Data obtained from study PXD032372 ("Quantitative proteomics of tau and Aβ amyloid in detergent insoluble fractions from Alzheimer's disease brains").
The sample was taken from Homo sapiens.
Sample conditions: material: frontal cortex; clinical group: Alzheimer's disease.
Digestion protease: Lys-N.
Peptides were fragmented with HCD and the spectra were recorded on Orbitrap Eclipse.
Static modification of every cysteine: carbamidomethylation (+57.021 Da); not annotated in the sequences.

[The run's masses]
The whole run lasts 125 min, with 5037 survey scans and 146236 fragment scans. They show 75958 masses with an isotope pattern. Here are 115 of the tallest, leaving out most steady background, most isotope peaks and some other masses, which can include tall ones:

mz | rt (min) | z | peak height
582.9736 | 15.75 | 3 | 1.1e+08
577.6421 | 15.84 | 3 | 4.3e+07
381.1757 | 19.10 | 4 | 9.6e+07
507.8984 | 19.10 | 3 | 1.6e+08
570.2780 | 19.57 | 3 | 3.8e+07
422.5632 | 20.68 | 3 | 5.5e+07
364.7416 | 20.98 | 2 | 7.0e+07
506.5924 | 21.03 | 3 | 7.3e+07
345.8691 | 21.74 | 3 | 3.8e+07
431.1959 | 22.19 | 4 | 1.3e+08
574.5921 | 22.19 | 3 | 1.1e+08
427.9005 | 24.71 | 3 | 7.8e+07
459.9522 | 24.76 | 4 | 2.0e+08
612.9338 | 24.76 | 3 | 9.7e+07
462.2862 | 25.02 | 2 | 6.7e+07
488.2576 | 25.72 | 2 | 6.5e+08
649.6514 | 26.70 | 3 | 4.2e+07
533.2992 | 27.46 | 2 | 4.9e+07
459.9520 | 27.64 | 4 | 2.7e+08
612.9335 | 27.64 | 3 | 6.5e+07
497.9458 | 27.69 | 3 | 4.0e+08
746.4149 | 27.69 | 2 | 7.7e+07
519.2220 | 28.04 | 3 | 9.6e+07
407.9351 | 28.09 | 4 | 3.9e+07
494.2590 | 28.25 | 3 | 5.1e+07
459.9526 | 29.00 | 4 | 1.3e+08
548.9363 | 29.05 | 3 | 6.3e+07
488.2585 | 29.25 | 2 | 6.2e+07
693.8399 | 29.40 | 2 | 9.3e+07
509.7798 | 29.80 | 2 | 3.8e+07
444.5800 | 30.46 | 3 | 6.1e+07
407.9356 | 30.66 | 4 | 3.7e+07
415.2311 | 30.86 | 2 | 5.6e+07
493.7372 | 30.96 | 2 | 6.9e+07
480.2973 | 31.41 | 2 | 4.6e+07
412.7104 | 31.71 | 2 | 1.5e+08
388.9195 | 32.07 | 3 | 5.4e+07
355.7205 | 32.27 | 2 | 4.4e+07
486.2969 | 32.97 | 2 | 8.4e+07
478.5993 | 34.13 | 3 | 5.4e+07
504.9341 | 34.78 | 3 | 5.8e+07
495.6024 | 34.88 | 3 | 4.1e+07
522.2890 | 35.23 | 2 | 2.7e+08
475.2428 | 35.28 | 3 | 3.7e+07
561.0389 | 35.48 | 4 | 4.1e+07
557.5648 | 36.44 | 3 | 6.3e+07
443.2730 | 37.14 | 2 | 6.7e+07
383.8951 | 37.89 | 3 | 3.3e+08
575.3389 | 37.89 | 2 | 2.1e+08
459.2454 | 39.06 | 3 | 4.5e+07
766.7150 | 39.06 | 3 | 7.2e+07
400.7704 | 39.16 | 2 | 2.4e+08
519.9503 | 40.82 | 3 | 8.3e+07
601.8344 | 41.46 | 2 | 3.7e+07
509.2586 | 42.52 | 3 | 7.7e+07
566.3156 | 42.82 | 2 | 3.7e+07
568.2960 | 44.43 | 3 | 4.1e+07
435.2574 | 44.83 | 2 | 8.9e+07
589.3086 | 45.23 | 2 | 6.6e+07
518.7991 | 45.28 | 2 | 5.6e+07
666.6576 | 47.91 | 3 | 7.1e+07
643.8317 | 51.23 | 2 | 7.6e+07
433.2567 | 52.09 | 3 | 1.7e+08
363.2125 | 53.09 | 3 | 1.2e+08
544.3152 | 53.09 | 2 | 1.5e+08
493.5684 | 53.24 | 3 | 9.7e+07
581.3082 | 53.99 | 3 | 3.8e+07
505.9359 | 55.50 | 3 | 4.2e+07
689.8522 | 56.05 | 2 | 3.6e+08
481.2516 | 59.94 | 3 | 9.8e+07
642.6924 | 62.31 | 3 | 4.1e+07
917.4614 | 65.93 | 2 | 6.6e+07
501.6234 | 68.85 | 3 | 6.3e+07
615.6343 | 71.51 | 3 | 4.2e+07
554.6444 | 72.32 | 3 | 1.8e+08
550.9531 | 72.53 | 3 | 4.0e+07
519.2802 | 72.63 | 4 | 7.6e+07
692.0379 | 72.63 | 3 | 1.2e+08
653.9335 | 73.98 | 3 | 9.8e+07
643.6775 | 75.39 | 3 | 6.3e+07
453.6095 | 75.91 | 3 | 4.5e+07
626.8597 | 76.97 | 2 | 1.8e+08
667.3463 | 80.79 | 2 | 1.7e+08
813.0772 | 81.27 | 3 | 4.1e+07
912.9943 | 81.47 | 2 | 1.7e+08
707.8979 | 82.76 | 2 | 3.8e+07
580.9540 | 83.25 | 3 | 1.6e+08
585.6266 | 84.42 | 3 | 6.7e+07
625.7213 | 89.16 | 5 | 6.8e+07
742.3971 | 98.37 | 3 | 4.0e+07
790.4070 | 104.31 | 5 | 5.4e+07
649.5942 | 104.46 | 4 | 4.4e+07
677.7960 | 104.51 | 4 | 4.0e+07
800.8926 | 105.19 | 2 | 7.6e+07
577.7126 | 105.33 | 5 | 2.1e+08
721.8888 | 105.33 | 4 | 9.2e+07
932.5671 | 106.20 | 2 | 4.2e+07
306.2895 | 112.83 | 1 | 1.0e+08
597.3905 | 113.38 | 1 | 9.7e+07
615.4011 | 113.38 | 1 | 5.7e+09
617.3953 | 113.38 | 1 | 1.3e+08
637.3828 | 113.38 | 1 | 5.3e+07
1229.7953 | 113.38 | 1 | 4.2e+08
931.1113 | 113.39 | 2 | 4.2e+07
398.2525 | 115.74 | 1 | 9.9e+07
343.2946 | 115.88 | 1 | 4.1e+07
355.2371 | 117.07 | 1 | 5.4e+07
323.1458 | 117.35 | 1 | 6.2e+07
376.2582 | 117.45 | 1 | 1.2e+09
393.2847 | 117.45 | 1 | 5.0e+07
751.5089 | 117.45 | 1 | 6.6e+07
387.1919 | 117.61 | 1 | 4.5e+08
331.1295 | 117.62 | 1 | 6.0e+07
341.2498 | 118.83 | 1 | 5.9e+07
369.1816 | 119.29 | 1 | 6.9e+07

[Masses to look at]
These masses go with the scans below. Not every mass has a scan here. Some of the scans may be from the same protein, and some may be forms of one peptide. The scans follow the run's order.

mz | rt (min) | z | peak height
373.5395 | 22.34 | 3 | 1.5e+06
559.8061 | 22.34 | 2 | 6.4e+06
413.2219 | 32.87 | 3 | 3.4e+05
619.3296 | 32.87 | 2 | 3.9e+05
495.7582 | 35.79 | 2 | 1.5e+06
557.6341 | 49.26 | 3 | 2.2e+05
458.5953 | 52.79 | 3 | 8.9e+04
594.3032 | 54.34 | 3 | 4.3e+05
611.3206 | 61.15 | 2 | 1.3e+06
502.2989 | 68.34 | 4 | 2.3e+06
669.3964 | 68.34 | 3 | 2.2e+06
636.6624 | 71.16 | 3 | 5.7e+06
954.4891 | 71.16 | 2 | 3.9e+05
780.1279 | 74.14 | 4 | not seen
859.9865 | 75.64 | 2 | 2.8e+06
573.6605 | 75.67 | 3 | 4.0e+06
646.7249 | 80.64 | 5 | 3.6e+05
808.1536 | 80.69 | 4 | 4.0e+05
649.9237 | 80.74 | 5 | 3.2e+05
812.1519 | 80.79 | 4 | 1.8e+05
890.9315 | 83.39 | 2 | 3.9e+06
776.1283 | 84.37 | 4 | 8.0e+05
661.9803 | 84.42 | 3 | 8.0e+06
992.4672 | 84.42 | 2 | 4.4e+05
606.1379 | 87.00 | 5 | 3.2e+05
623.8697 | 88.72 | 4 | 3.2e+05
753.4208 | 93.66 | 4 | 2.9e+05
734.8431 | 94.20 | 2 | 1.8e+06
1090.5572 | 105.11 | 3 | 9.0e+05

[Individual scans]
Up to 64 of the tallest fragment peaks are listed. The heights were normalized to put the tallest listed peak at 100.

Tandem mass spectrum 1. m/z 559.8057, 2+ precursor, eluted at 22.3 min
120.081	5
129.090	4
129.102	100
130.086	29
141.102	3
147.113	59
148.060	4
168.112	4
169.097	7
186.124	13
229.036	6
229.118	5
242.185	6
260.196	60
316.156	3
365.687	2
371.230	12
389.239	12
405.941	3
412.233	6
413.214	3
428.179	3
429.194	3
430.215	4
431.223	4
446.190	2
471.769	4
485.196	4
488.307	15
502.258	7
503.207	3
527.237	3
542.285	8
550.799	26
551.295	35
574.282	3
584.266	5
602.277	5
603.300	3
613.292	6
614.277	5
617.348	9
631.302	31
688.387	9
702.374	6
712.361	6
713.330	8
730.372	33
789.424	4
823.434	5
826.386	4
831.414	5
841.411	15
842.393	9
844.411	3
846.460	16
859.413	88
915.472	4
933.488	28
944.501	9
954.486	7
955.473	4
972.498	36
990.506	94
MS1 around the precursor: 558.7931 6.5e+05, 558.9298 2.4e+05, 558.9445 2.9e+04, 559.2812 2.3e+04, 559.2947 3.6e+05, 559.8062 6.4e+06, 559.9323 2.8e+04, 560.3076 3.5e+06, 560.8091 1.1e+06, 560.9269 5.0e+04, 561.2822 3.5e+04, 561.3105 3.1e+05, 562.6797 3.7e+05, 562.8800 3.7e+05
Interpreted peaks:
147.11	y1 +K
260.20	y2 +L
389.24	y3 +E
488.31	y4 +V
617.35	y5 +E
688.39	y6 +A
846.46	y8 +GT
933.49	y9 +S
990.51	y10 +G
186.12	b2 +KG
431.22	b5 +SGT
502.26	b6 +A
631.30	b7 +E
316.16	b7 2+
730.37	b8 +V
365.69	b8 2+
859.41	b9 +E
430.22	b9 2+
972.50	b10 +L
129.10	y1-H2O
130.09	y1-NH3
242.19	y2-H2O
371.23	y3-H2O
915.47	y9-H2O
168.11	b2-H2O
169.10	b2-NH3
413.21	b5-H2O
613.29	b7-H2O
614.28	b7-NH3
712.36	b8-H2O
841.41	b9-H2O
842.39	b9-NH3
954.49	b10-H2O
955.47	b10-NH3
702.37	a8
831.41	a9
944.50	a10
550.80	precursor-H2O 2+
551.30	precursor-NH3 2+
229.12	EV internal
429.19	AEVE internal
Interpretation: KGSGTAEVELK
Confidence: confident, 99%
Protein: Pyruvate kinase PKM (PKM, P14618)

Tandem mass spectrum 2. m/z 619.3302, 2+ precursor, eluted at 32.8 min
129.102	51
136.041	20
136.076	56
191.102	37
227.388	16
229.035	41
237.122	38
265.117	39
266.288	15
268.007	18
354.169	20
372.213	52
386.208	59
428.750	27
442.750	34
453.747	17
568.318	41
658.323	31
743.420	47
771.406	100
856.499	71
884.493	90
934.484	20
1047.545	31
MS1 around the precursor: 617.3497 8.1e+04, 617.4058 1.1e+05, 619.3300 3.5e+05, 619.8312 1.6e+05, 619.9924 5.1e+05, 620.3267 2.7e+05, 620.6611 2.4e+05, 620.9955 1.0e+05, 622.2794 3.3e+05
Interpreted peaks:
191.10	y2 +TA
354.17	y3 +Y
658.32	b6
771.41	b7 +I
386.21	b7 2+
884.49	b8 +I
442.75	b8 2+
1047.55	b9 +Y
856.50	a8
237.12	YT-CO internal
265.12	YT internal
136.08	imm. Y
Interpretation: KRDGSNIIYTA
Confidence: probable, 90%
Protein: DnaJ homolog subfamily B member 4 (DNAJB4, Q9UDY4)

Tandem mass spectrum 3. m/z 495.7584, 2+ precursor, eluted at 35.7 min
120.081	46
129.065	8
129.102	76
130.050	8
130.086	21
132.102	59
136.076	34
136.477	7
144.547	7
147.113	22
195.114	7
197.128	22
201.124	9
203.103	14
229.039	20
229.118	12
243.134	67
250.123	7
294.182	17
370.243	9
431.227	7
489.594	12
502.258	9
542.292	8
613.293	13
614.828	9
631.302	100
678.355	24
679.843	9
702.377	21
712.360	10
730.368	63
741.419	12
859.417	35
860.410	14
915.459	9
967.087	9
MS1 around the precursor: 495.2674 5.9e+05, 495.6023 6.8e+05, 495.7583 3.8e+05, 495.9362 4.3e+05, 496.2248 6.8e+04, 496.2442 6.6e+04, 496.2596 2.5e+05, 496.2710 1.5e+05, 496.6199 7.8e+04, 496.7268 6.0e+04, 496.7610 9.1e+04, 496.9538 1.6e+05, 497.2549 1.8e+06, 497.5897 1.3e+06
Compared with scan 1, the neutral mass is about 128.09 Da lighter. The peaks in common include scan 1's b5, b6, b7, b8 and b9. Moved by the same mass: scan 1's y2 to 132.10 (y1 here).
Interpreted peaks:
132.10	y1 +L
431.23	b5
502.26	b6 +A
631.30	b7 +E
730.37	b8 +V
859.42	b9 +E
243.13	y2-H2O
542.29	y5-H2O
613.29	b7-H2O
712.36	b8-H2O
702.38	a8
201.12	EV-CO internal
229.12	EV internal
Interpretation: KGSGTAEVEL
Confidence: confident, 99%
Protein: Pyruvate kinase PKM (PKM, P14618)

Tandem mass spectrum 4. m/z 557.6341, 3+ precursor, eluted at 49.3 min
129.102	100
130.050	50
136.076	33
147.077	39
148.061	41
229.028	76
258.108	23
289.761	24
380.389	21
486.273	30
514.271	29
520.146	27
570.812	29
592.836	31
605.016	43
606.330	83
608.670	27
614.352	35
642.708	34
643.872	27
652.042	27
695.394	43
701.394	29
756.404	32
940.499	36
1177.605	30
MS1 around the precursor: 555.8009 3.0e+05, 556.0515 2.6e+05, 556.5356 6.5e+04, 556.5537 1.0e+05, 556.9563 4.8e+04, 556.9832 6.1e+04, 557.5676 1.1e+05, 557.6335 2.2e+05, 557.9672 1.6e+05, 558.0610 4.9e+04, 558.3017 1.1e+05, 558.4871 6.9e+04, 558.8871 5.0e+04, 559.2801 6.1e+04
Interpreted peaks:
148.06	y1 +E
940.50	b7
514.27	b8 2+ +S
570.81	b9 2+ +I
606.33	b10 2+ +A
130.05	y1-H2O
258.11	y2-H2O
Interpretation: KELHRFESIAIAQE
Confidence: probable, 90%
Protein: Transmembrane protein 65 (TMEM65, Q6PI78)

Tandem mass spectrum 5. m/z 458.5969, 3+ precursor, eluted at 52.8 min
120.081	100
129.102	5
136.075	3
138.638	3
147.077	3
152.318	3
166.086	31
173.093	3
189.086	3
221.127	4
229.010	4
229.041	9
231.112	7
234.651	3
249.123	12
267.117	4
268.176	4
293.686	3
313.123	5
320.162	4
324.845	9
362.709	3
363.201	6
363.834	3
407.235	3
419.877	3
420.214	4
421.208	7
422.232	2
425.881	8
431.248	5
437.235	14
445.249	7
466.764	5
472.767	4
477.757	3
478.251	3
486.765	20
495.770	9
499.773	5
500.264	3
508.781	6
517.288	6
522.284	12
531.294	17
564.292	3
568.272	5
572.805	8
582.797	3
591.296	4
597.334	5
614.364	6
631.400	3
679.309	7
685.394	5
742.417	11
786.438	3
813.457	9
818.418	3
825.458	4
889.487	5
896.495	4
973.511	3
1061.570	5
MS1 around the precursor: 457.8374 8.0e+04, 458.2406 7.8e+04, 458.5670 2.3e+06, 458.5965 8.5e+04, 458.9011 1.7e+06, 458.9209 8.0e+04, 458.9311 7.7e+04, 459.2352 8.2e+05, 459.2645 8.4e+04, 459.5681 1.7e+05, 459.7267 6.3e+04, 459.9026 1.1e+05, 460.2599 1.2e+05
Interpreted peaks: nothing assigned
Interpretation: not identified

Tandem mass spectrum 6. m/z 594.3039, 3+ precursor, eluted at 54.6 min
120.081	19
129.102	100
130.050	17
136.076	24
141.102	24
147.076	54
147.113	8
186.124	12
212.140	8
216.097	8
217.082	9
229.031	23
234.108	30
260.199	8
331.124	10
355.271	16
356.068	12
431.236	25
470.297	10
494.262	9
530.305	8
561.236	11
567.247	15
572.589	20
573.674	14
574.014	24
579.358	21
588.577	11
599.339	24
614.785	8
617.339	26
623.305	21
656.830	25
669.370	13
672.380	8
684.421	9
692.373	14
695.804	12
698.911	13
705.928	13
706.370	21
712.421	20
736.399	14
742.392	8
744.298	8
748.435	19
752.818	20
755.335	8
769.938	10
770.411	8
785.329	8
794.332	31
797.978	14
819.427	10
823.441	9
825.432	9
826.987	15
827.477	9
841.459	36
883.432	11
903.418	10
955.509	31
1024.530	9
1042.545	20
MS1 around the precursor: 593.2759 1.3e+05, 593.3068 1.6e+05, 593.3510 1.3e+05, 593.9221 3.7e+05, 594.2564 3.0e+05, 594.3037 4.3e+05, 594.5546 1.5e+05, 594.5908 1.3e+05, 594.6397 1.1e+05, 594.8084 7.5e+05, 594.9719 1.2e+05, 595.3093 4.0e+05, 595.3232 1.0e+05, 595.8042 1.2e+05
Interpreted peaks:
147.11	y1 +K
260.20	y2 +I
494.26	y4 +SM[Oxidation]
623.31	y5 +E
736.40	y6 +L
883.43	y7 +M[Oxidation]
669.37	b6
770.41	b7 +T
129.10	y1-H2O
819.43	y7-CH4SO
Interpretation: KPVICATQM[Oxidation]LESM[Oxidation]IK
Confidence: probable, 90%
Protein: Pyruvate kinase PKM (PKM, P14618)

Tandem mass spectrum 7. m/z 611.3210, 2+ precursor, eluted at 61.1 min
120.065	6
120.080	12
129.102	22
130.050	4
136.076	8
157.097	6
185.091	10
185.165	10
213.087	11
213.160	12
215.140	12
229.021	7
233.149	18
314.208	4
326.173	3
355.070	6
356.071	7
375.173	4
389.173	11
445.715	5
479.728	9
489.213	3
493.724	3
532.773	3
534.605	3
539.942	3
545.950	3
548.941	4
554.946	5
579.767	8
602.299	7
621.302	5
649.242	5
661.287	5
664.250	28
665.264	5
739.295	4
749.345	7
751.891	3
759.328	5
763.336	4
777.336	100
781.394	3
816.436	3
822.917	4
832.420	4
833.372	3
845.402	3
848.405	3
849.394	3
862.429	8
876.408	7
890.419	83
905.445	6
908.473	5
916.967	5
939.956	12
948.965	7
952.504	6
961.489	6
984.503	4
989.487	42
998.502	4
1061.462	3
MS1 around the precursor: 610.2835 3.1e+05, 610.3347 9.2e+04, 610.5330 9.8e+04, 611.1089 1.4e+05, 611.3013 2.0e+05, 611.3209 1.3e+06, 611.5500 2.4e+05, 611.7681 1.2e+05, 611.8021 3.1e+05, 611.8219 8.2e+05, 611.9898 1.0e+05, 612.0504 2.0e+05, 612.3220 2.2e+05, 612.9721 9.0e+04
Interpreted peaks:
120.07	y1 +T
233.15	y2 +L
664.25	b6
777.34	b7 +I
389.17	b7 2+
890.42	b8 +I
445.72	b8 2+
989.49	b9 +V
215.14	y2-H2O
314.21	y3-H2O
759.33	b7-H2O
749.35	a7
862.43	a8
961.49	a9
185.17	IV-CO internal
213.16	IV internal
Interpretation: KCCSGAIIVLT
Confidence: confident, 99%
Protein: Pyruvate kinase PKM (PKM, P14618)

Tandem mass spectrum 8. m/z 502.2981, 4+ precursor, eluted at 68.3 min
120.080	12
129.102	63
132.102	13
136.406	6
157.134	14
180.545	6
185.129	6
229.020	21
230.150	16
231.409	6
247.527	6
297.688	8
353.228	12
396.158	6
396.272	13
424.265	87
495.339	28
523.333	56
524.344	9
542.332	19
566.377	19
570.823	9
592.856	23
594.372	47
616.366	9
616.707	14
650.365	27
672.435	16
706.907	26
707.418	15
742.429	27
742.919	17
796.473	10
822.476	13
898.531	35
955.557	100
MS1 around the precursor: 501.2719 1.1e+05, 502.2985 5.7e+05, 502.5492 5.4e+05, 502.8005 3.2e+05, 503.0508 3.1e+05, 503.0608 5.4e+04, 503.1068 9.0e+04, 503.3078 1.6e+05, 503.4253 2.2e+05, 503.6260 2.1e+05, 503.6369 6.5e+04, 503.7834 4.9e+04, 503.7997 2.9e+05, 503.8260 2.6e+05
Interpreted peaks:
132.10	y1 +I
672.44	y6
898.53	y8 +PE
955.56	y9 +G
542.33	y10 2+ +K
592.86	y11 2+ +T
650.37	y12 2+ +D
706.91	y13 2+ +L
742.43	y14 2+ +A
353.23	b3 +RPV
424.27	b4 +A
523.33	b5 +V
594.37	b6 +A
297.69	b6 2+
822.48	b8 +LD
396.27	a4
495.34	a5
566.38	a6
157.13	AL-CO internal
185.13	AL internal
230.15	TK internal
Interpretation: RPVAVALDTKGPEIRTGLI
Confidence: confident, 99%
Protein: Pyruvate kinase PKM (PKM, P14618)

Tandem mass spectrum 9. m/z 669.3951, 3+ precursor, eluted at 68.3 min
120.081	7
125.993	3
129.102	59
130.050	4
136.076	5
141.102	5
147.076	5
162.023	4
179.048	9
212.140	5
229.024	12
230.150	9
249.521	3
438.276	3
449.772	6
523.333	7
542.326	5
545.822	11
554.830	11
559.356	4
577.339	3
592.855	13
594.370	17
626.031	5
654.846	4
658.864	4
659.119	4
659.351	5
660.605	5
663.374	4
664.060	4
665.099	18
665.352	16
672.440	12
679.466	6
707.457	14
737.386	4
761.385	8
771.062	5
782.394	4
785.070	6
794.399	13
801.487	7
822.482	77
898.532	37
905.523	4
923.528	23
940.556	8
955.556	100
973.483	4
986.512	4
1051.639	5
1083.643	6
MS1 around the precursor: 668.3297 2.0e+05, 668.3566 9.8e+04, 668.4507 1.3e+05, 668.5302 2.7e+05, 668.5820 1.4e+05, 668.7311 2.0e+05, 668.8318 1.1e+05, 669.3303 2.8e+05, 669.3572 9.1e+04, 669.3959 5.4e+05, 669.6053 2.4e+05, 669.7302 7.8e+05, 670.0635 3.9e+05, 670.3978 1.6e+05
The same neutral mass as scan 8, in a different charge state and at about the same time. The peaks in common include scan 8's b5, b6, b8, y6, y8, y9, y10 2+ and y11 2+.
Interpreted peaks:
559.36	y5
672.44	y6 +I
801.49	y7 +E
898.53	y8 +P
449.77	y8 2+
955.56	y9 +G
1083.64	y10 +K
542.33	y10 2+
592.86	y11 2+ +T
523.33	b5
594.37	b6 +A
707.46	b7 +L
822.48	b8 +D
923.53	b9 +T
1051.64	b10 +K
554.83	b11 2+ +G
577.34	b6-NH3
905.52	b9-H2O
545.82	b11-H2O 2+
658.86	b13-H2O 2+
659.35	b13-NH3 2+
212.14	TK-H2O internal
230.15	TK internal
Interpretation: RPVAVALDTKGPEIRTGLI
Confidence: confident, 99%
Protein: Pyruvate kinase PKM (PKM, P14618)

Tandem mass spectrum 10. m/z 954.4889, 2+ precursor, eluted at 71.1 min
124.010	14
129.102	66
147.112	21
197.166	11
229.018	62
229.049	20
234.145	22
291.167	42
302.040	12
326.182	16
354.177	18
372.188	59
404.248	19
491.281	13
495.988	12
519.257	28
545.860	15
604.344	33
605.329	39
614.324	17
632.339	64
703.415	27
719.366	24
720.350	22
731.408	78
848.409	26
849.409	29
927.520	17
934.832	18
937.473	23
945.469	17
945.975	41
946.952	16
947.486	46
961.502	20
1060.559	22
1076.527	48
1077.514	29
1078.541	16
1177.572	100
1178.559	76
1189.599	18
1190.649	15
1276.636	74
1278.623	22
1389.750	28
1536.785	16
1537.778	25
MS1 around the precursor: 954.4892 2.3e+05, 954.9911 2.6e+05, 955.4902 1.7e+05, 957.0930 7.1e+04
Interpreted peaks:
147.11	y1 +K
234.15	y2 +S
291.17	y3 +G
404.25	y4 +L
491.28	y5 +S
605.33	y7 +GG
719.37	y8 +N
848.41	y9 +E
947.49	y10 +V
1076.53	y11 +E
1177.57	y12 +T
1276.64	y13 +V
1536.79	y15 +FL
372.19	b4
519.26	b5 +F
632.34	b6 +L
731.41	b7 +V
961.50	b9 +TE
1060.56	b10 +V
1189.60	b11 +E
129.10	y1-H2O
354.18	b4-H2O
614.32	b6-H2O
604.34	a6
703.42	a7
945.47	precursor-H2O 2+
945.98	precursor-NH3 2+
1537.78	y15 13C
Interpretation: KGADFLVTEVENGGSLGSK
Confidence: confident, 99%
Protein: Pyruvate kinase PKM (PKM, P14618)

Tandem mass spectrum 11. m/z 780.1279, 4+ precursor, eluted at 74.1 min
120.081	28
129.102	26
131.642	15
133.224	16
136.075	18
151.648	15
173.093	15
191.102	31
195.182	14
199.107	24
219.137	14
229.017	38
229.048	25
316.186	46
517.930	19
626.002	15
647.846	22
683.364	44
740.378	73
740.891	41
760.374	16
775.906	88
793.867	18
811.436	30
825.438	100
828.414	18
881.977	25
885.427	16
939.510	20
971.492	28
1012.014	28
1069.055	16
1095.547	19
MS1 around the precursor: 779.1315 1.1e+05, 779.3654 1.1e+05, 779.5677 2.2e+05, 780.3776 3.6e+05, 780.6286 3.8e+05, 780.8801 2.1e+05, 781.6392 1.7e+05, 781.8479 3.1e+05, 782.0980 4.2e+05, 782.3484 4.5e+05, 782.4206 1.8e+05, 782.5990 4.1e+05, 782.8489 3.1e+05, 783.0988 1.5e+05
Interpreted peaks:
191.10	y2 +TA
647.85	b12 2+
683.36	b13 2+ +A
740.38	b14 2+ +N
775.91	b15 2+ +A
825.44	b16 2+ +V
881.98	b17 2+ +L
939.51	b18 2+ +D
885.43	b25 3+
173.09	y2-H2O
199.11	PT internal
Interpretation: KPRPTRAEGSDVANAVLDGADCIM[Oxidation]LSGETA
Confidence: probable, 90%
Protein: Pyruvate kinase PKM (PKM, P14618)

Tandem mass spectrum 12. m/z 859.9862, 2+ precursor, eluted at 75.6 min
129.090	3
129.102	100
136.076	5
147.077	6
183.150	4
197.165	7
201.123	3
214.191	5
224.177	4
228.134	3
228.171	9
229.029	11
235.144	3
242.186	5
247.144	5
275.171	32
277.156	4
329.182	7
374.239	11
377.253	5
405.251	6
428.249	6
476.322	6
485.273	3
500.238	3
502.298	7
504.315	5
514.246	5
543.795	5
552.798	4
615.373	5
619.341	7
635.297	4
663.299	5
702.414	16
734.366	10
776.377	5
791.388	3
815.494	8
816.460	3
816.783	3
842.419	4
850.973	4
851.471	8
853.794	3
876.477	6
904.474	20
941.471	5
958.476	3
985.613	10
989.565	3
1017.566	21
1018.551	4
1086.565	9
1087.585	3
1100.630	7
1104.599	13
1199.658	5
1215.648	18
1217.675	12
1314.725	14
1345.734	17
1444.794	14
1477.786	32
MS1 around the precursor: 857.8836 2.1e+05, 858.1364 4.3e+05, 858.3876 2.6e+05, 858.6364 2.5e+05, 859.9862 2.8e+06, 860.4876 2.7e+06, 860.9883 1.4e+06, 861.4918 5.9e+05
Interpreted peaks:
147.08	y1 +Q
275.17	y2 +K
374.24	y3 +V
502.30	y4 +Q
615.37	y5 +L
702.41	y6 +S
815.49	y7 +I
985.61	y9 +GL
1100.63	y10 +D
1215.65	y11 +D
1314.73	y12 +V
1477.79	y13 +Y
242.19	b2 +KI
405.25	b3 +Y
504.32	b4 +V
619.34	b5 +D
734.37	b6 +D
791.39	b7 +G
904.47	b8 +L
1017.57	b9 +I
1104.60	b10 +S
552.80	b10 2+
1217.68	b11 +L
1345.73	b12 +Q
1444.79	b13 +V
485.27	y4-NH3
224.18	b2-H2O
1086.57	b10-H2O
1087.59	b10-NH3
543.80	b10-H2O 2+
1199.66	b11-H2O
214.19	a2
377.25	a3
476.32	a4
876.48	a8
989.57	a9
850.97	precursor-H2O 2+
851.47	precursor-NH3 2+
201.12	IS internal
228.13	QV internal
228.17	VK internal
277.16	IY internal
329.18	SLQ internal
428.25	SLQV internal
136.08	imm. Y
Interpretation: KIYVDDGLISLQVKQ
Confidence: confident, 99%
Protein: Pyruvate kinase PKM (PKM, P14618)

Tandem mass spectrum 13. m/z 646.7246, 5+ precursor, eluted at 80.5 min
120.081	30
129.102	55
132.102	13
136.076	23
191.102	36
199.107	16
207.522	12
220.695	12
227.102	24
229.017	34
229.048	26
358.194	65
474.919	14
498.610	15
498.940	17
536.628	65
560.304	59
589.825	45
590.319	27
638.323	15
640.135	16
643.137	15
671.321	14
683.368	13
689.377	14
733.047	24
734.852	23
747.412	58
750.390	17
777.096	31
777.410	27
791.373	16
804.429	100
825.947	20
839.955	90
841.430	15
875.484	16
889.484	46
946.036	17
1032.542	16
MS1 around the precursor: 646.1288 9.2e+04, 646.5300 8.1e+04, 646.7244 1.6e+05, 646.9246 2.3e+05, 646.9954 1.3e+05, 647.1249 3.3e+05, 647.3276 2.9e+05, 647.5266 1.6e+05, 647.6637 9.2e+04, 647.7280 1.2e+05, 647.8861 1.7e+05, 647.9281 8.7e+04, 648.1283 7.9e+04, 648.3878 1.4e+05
Interpreted peaks:
191.10	y2 +TA
129.10	b2 2+ +KK
747.41	b14 2+
498.61	b14 3+
804.43	b15 2+ +N
536.63	b15 3+
839.96	b16 2+ +A
560.30	b16 3+
889.48	b17 2+ +V
946.04	b18 2+ +L
750.39	b22 3+
841.43	b24 3+ +CI
199.11	PT internal
498.94	b14 3+ 13C
Interpretation: KKPRPTRAEGSDVANAVLDGADCIMLSGETA
Confidence: probable, 90%
Protein: Pyruvate kinase PKM (PKM, P14618)

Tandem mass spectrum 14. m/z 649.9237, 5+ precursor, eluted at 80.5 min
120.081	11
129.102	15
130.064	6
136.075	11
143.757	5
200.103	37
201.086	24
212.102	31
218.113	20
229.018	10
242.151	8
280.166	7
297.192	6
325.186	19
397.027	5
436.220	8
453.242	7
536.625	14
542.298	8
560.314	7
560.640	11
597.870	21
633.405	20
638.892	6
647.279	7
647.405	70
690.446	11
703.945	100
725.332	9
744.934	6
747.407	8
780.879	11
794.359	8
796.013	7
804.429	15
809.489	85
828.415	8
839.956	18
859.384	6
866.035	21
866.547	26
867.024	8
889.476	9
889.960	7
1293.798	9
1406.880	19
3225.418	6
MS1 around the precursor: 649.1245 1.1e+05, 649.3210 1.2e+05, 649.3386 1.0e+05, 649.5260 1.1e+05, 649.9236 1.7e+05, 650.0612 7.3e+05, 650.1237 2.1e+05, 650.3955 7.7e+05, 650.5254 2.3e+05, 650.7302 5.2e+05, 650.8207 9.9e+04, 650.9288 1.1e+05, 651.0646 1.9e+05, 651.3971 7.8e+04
Compared with scan 13, this peptide measures about 16.00 Da heavier. The peaks in common include that scan's b2 2+, b14 2+, b15 2+, b15 3+, b16 2+, b16 3+ and b17 2+.
Interpreted peaks:
129.10	b2 2+ +KK
747.41	b14 2+
804.43	b15 2+ +N
536.63	b15 3+
839.96	b16 2+ +A
560.31	b16 3+
889.48	b17 2+ +V
690.45	b6-H2O
Interpretation: KKPRPTRAEGSDVANAVLDGADCIM[Oxidation]LSGETA
Confidence: possible, 60%
Competing matches: other [possible, 40%]
Protein: Pyruvate kinase PKM (PKM, P14618), if the peptide is right

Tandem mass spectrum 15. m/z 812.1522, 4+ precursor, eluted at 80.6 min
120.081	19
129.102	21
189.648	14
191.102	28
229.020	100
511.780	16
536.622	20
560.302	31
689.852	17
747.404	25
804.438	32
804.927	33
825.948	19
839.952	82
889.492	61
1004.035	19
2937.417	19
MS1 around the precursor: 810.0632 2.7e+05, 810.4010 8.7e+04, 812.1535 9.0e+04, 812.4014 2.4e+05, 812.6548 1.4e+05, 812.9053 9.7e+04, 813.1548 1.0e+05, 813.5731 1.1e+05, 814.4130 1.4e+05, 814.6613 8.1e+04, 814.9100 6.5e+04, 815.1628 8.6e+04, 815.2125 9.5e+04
Against scan 13, this peptide measures about 15.99 Da heavier. Recurring here: that scan's b2 2+, b14 2+, b15 2+, b15 3+, b16 2+, b16 3+, b17 2+ and y2.
Interpreted peaks:
191.10	y2 +TA
129.10	b2 2+ +KK
747.40	b14 2+
804.44	b15 2+ +N
536.62	b15 3+
839.95	b16 2+ +A
560.30	b16 3+
889.49	b17 2+ +V
Interpretation: KKPRPTRAEGSDVANAVLDGADCIM[Oxidation]LSGETA
Confidence: possible, 60%
Competing matches: other [possible, 40%]
Protein: Pyruvate kinase PKM (PKM, P14618), if the peptide is right

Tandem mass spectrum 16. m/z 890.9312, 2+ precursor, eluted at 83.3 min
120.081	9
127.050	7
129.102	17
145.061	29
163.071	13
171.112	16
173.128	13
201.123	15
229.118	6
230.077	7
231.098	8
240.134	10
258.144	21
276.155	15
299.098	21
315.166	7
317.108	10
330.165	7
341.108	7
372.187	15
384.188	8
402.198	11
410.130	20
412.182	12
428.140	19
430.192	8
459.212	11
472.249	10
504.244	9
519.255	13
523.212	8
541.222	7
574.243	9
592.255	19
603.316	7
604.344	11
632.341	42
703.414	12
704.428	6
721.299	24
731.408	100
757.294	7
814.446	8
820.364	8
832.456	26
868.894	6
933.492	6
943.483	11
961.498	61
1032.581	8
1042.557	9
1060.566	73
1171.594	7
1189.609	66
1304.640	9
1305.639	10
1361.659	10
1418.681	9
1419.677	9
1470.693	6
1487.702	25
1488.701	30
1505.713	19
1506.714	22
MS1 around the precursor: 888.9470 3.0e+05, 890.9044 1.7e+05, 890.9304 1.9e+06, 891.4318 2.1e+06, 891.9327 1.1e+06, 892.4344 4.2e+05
Against scan 10, the neutral mass is about 127.12 Da lighter. Recurring here: scan 10's b4, b5, b6, b7, b9, b10 and b11. Moved by the same mass: scan 10's y8 to 592.26 (y7 here), y9 to 721.30 (y8 here), y10 to 820.36 (y9 here).
Interpreted peaks:
163.07	y2 +GS
276.16	y3 +L
592.26	y7
721.30	y8 +E
820.36	y9 +V
372.19	b4
519.26	b5 +F
632.34	b6 +L
731.41	b7 +V
832.46	b8 +T
961.50	b9 +E
1060.57	b10 +V
1189.61	b11 +E
1304.64	b12 +N[Deamidated]
1361.66	b13 +G
1418.68	b14 +G
1505.71	b15 +S
145.06	y2-H2O
258.14	y3-H2O
402.20	y5-H2O
574.24	y7-H2O
240.13	b3-NH3
814.45	b8-H2O
943.48	b9-H2O
472.25	b9-H2O 2+
1042.56	b10-H2O
1171.59	b11-H2O
1487.70	b15-H2O
604.34	a6
703.41	a7
171.11	LG internal
173.13	VT-CO internal
201.12	VT internal
229.12	EV internal
230.08	N[Deamidated]GG internal
231.10	TE internal
315.17	GGSL internal
317.11	N[Deamidated]GGS internal
330.17	VTE internal
459.21	TEVE internal
120.08	imm. F
1305.64	b12 13C
1419.68	b14 13C
1488.70	b15-H2O 13C
1506.71	b15 13C
Interpretation: KGADFLVTEVEN[Deamidated]GGSLGS
Confidence: confident, 99%
Protein: Pyruvate kinase PKM (PKM, P14618)

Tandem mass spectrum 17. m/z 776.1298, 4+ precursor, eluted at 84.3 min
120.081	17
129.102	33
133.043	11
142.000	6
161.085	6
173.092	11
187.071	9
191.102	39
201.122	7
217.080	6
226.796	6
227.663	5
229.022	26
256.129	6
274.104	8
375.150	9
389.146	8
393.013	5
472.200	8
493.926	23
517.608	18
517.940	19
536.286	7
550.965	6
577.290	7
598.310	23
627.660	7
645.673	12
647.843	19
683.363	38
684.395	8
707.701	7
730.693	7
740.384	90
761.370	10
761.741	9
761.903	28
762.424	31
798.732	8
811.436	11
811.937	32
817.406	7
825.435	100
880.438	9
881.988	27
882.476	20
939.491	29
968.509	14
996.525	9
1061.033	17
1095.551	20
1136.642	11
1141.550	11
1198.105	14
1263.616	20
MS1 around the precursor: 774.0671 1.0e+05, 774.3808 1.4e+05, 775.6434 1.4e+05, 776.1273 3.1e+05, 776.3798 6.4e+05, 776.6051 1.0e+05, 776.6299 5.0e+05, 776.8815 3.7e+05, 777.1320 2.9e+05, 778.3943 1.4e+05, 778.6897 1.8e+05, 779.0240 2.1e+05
Against scan 11, the neutral mass is about 15.99 Da lighter. Recurring here: scan 11's b12 2+, b13 2+, b14 2+, b16 2+, b17 2+, b18 2+ and y2.
Interpreted peaks:
191.10	y2 +TA
598.31	b11 2+
647.84	b12 2+ +V
683.36	b13 2+ +A
740.38	b14 2+ +N
493.93	b14 3+
517.61	b15 3+ +A
825.44	b16 2+ +V
881.99	b17 2+ +L
939.49	b18 2+ +D
645.67	b19 3+ +G
1061.03	b21 2+ +AD
798.73	b23 3+ +CI
173.09	y2-H2O
187.07	EG internal
201.12	LS internal
274.10	EGS internal
375.15	SGET internal
389.15	DCI internal
133.04	imm. C(cam)
517.94	b15 3+ 13C
Interpretation: KPRPTRAEGSDVANAVLDGADCIMLSGETA
Confidence: probable, 90%
Protein: Pyruvate kinase PKM (PKM, P14618)

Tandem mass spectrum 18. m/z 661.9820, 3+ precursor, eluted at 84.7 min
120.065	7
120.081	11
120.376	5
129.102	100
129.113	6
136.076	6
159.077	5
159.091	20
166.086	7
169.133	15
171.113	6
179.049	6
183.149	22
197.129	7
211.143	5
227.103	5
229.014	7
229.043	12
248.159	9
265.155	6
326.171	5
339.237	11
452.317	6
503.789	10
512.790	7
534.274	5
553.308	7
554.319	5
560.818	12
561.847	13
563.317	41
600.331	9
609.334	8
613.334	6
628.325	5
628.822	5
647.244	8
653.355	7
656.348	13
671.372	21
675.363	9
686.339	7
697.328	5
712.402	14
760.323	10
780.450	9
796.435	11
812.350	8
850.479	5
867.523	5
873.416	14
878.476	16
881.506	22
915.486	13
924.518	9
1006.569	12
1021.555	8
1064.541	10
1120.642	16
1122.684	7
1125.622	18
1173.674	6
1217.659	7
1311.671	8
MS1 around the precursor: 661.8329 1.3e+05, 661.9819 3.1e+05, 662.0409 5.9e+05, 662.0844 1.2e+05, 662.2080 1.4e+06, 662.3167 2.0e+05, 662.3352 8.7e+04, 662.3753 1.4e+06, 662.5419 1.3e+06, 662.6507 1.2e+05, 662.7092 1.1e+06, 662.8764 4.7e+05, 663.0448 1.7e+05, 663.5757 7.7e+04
Interpreted peaks:
179.05	y1 +C
534.27	y4 +KNI
697.33	y5 +Y
812.35	y6 +D
647.24	b5
760.32	b6 +I
873.42	b7 +L
136.08	imm. Y
159.09	imm. W
Interpretation: KCDENILWLDYKNIC
Confidence: probable, 90%
Protein: Pyruvate kinase PKM (PKM, P14618)

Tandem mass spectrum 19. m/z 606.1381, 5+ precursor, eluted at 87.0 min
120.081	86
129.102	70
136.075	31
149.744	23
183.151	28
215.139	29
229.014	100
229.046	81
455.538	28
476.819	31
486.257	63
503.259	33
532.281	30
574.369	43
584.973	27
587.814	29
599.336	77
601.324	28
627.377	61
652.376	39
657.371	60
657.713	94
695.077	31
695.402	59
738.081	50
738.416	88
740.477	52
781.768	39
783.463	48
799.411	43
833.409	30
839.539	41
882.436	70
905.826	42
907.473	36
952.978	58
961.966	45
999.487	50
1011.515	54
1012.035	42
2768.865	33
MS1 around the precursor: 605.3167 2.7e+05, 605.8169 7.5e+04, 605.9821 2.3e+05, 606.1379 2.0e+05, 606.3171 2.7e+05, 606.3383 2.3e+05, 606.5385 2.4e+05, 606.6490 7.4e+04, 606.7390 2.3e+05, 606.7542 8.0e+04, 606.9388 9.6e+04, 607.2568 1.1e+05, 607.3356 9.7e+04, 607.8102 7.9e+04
Interpreted peaks:
215.14	y2 +VP
129.10	b2 2+ +KK
627.38	b6
740.48	b7 +I
839.54	b8 +V
476.82	b9 2+ +L
905.83	b25 3+
1011.52	y9-NH3
120.08	imm. F
Interpretation: KKGDVVIVLTGWRPGSGFTNTM[Oxidation]RVVPVP
Confidence: probable, 90%
Protein: Pyruvate kinase PKM (PKM, P14618)

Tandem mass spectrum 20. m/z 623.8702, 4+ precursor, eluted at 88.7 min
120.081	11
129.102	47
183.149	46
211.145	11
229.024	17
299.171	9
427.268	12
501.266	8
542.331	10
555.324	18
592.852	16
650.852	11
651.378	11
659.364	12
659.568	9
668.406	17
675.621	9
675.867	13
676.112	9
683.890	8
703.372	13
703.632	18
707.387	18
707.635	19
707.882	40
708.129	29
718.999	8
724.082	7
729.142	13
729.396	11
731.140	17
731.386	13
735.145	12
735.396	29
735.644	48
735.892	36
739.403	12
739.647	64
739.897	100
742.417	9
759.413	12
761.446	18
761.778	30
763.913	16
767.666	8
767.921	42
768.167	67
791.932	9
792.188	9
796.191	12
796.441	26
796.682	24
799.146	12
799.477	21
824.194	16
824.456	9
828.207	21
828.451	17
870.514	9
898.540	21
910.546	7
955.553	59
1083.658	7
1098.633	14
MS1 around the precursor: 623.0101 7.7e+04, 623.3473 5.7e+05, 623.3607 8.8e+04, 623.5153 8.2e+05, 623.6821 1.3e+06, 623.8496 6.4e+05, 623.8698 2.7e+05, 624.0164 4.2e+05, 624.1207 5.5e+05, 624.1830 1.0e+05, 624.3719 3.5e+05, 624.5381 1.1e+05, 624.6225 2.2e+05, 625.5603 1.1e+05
Against scan 9, the neutral mass is about 486.29 Da heavier. The peaks in common include that scan's y8, y9, y10, y10 2+ and y11 2+.
Interpreted peaks:
898.54	y8
955.55	y9 +G
1083.66	y10 +K
542.33	y10 2+
592.85	y11 2+ +T
742.42	y14 2+ +ALD
761.45	y21 3+
799.15	y22 3+ +I
211.15	b2 +PI
910.55	b8
183.15	a2
761.78	y21 3+ 13C
799.48	y22 3+ 13C
Interpretation: PILYRPVAVALDTKGPEIRTGLI
Confidence: probable, 90%
Protein: Pyruvate kinase PKM (PKM, P14618)

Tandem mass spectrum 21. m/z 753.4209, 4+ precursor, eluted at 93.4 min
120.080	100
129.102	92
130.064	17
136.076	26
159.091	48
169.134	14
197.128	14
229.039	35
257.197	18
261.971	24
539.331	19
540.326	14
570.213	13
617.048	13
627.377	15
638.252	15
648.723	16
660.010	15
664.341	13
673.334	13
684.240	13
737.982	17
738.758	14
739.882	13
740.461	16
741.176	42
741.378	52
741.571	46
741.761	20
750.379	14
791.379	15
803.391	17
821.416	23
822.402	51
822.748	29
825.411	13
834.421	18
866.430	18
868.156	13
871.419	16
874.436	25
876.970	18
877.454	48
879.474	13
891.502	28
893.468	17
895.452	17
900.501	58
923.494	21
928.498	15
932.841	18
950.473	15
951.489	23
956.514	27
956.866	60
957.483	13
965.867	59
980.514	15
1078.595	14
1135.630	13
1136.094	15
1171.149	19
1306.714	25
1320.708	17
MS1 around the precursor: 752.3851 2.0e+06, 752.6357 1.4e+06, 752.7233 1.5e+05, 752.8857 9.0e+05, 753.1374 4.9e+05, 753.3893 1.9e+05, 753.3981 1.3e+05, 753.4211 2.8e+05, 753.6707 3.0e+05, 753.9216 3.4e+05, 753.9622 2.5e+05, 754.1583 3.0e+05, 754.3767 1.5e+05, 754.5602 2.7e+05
Compared with scan 19, this peptide measures about 16.00 Da lighter. The peaks in common include scan 19's b2 2+, b6 and b7. Moved by the same mass, divided by the ion's charge: scan 19's b25 3+ to 900.50.
Interpreted peaks:
1136.09	y21 2+
257.20	b2 +KK
129.10	b2 2+
627.38	b6
740.46	b7 +I
900.50	b25 3+
932.84	b26 3+ +P
965.87	b27 3+ +V
197.13	y2-H2O
120.08	imm. F
159.09	imm. W
Interpretation: KKGDVVIVLTGWRPGSGFTNTMRVVPVP
Confidence: possible, 60%
Competing matches: other [possible, 40%]
Protein: Pyruvate kinase PKM (PKM, P14618), if the peptide is right

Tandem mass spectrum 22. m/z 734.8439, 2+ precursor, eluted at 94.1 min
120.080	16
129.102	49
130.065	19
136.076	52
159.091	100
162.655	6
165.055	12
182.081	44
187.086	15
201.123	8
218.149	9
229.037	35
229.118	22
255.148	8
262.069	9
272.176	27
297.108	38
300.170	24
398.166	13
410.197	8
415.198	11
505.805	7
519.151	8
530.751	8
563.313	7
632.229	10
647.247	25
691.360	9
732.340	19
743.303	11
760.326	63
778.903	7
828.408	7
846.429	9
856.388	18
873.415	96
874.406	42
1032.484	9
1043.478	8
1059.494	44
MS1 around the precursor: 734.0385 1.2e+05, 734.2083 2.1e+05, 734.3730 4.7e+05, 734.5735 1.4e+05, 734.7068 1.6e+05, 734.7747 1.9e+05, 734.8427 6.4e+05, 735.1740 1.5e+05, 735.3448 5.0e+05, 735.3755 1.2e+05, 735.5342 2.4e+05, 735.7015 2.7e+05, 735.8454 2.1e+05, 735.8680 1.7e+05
Relative to scan 18, this peptide measures about 515.25 Da lighter. Shared peaks include scan 18's b5, b6 and b7. Moved by the same mass: that scan's y5 to 182.08 (y1 here).
Interpreted peaks:
182.08	y1 +Y
297.11	y2 +D
410.20	y3 +L
647.25	b5
760.33	b6 +I
873.42	b7 +L
1059.49	b8 +W
743.30	b6-NH3
856.39	b7-NH3
732.34	a6
201.12	LD-CO internal
229.12	LD internal
272.18	LW-CO internal
300.17	LW internal
415.20	WLD internal
519.15	CDEN internal
136.08	imm. Y
159.09	imm. W
Interpretation: KCDENILWLDY
Confidence: confident, 99%
Protein: Pyruvate kinase PKM (PKM, P14618)

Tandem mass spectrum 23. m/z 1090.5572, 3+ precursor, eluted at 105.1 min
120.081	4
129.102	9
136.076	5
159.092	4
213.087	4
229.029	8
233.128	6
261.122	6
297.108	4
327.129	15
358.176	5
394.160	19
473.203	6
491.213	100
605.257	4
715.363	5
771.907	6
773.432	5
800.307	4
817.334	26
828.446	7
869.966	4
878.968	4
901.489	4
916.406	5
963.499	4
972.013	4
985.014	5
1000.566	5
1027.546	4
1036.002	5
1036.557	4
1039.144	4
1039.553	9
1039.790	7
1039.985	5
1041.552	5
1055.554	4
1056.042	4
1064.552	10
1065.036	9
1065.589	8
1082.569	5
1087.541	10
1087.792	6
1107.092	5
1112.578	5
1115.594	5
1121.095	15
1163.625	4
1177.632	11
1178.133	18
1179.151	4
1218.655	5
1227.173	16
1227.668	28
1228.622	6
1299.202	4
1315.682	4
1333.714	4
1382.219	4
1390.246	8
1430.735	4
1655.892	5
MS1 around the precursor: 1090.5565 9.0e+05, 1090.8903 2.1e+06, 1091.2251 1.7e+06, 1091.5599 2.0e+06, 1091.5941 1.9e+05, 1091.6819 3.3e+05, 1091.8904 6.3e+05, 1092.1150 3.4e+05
Interpreted peaks:
297.11	y2 +YD
394.16	y3 +P
491.21	y4 +P
605.26	y5 +N
817.33	y7 +PD
916.41	y8 +V
773.43	b6
901.49	b7 +Q
1000.57	b8 +V
1115.59	b9 +D
1315.68	b11 +EA
715.36	b12 2+ +N
771.91	b13 2+ +L
1655.89	b14 +L
828.45	b14 2+
878.97	b15 2+ +T
972.01	b16 2+ +W
1064.55	b18 2+ +QG
1121.10	b19 2+ +L
1177.63	b20 2+ +I
1227.17	b21 2+ +V
1390.25	b24 2+ +PDN
473.20	y4-H2O
800.31	y7-NH3
869.97	b15-H2O 2+
963.50	b16-NH3 2+
1055.55	b18-H2O 2+
1056.04	b18-NH3 2+
1112.58	b19-NH3 2+
1218.66	b21-NH3 2+
213.09	PD internal
233.13	PY-CO internal
261.12	PY internal
327.13	PDN internal
358.18	PPY internal
120.08	imm. F
136.08	imm. Y
159.09	imm. W
1178.13	b20 2+ 13C
1227.67	b21 2+ 13C
Interpretation: KNFRNIQVDEANLLTWQGLIVPDNPPYD
Confidence: confident, 99%
Protein: Ubiquitin-conjugating enzyme E2 L3 (UBE2L3, P68036)

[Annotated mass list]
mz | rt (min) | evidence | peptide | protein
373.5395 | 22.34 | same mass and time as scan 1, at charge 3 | KGSGTAEVELK | PKM
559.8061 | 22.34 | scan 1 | KGSGTAEVELK | PKM
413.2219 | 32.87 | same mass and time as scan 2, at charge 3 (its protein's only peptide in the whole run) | KRDGSNIIYTA | DNAJB4 (rests on one peptide)
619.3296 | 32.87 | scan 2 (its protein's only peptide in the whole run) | KRDGSNIIYTA | DNAJB4 (rests on one peptide)
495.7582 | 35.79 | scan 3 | KGSGTAEVEL | PKM
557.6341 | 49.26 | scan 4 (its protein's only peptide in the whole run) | KELHRFESIAIAQE | TMEM65 (rests on one peptide)
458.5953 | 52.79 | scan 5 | unassigned | -
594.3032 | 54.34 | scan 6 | KPVICATQM[Oxidation]LESM[Oxidation]IK | PKM
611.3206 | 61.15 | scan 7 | KCCSGAIIVLT | PKM
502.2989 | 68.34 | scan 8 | RPVAVALDTKGPEIRTGLI | PKM
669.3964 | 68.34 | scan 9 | RPVAVALDTKGPEIRTGLI | PKM
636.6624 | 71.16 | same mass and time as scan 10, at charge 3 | KGADFLVTEVENGGSLGSK | PKM
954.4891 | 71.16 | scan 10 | KGADFLVTEVENGGSLGSK | PKM
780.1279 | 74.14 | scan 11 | KPRPTRAEGSDVANAVLDGADCIM[Oxidation]LSGETA | PKM
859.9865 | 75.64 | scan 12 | KIYVDDGLISLQVKQ | PKM
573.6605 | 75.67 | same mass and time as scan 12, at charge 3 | KIYVDDGLISLQVKQ | PKM
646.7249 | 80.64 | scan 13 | KKPRPTRAEGSDVANAVLDGADCIMLSGETA | PKM
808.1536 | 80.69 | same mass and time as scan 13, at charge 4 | KKPRPTRAEGSDVANAVLDGADCIMLSGETA | PKM
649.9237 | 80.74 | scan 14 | KKPRPTRAEGSDVANAVLDGADCIM[Oxidation]LSGETA (uncertain) | PKM, if the peptide is right
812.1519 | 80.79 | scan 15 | KKPRPTRAEGSDVANAVLDGADCIM[Oxidation]LSGETA (uncertain) | PKM, if the peptide is right
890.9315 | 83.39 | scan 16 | KGADFLVTEVEN[Deamidated]GGSLGS | PKM
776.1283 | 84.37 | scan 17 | KPRPTRAEGSDVANAVLDGADCIMLSGETA | PKM
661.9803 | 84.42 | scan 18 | KCDENILWLDYKNIC | PKM
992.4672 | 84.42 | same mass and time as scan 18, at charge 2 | KCDENILWLDYKNIC | PKM
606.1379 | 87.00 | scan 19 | KKGDVVIVLTGWRPGSGFTNTM[Oxidation]RVVPVP | PKM
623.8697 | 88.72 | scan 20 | PILYRPVAVALDTKGPEIRTGLI | PKM
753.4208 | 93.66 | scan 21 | KKGDVVIVLTGWRPGSGFTNTMRVVPVP (uncertain) | PKM, if the peptide is right
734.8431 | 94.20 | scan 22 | KCDENILWLDY | PKM
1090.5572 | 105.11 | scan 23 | KNFRNIQVDEANLLTWQGLIVPDNPPYD | UBE2L3

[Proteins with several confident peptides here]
- Scans 1, 3, 6, 7, 8, 9, 10, 11, 12, 13, 16, 17, 18, 19, 20 and 22: 14 peptides of Pyruvate kinase PKM (PKM, P14618). These scans cover residues 102-135, 151-165, 173-206, 322-366, 422-432 and 504-531 of its 531 residues. Scans 14, 15 and 21 may belong here too.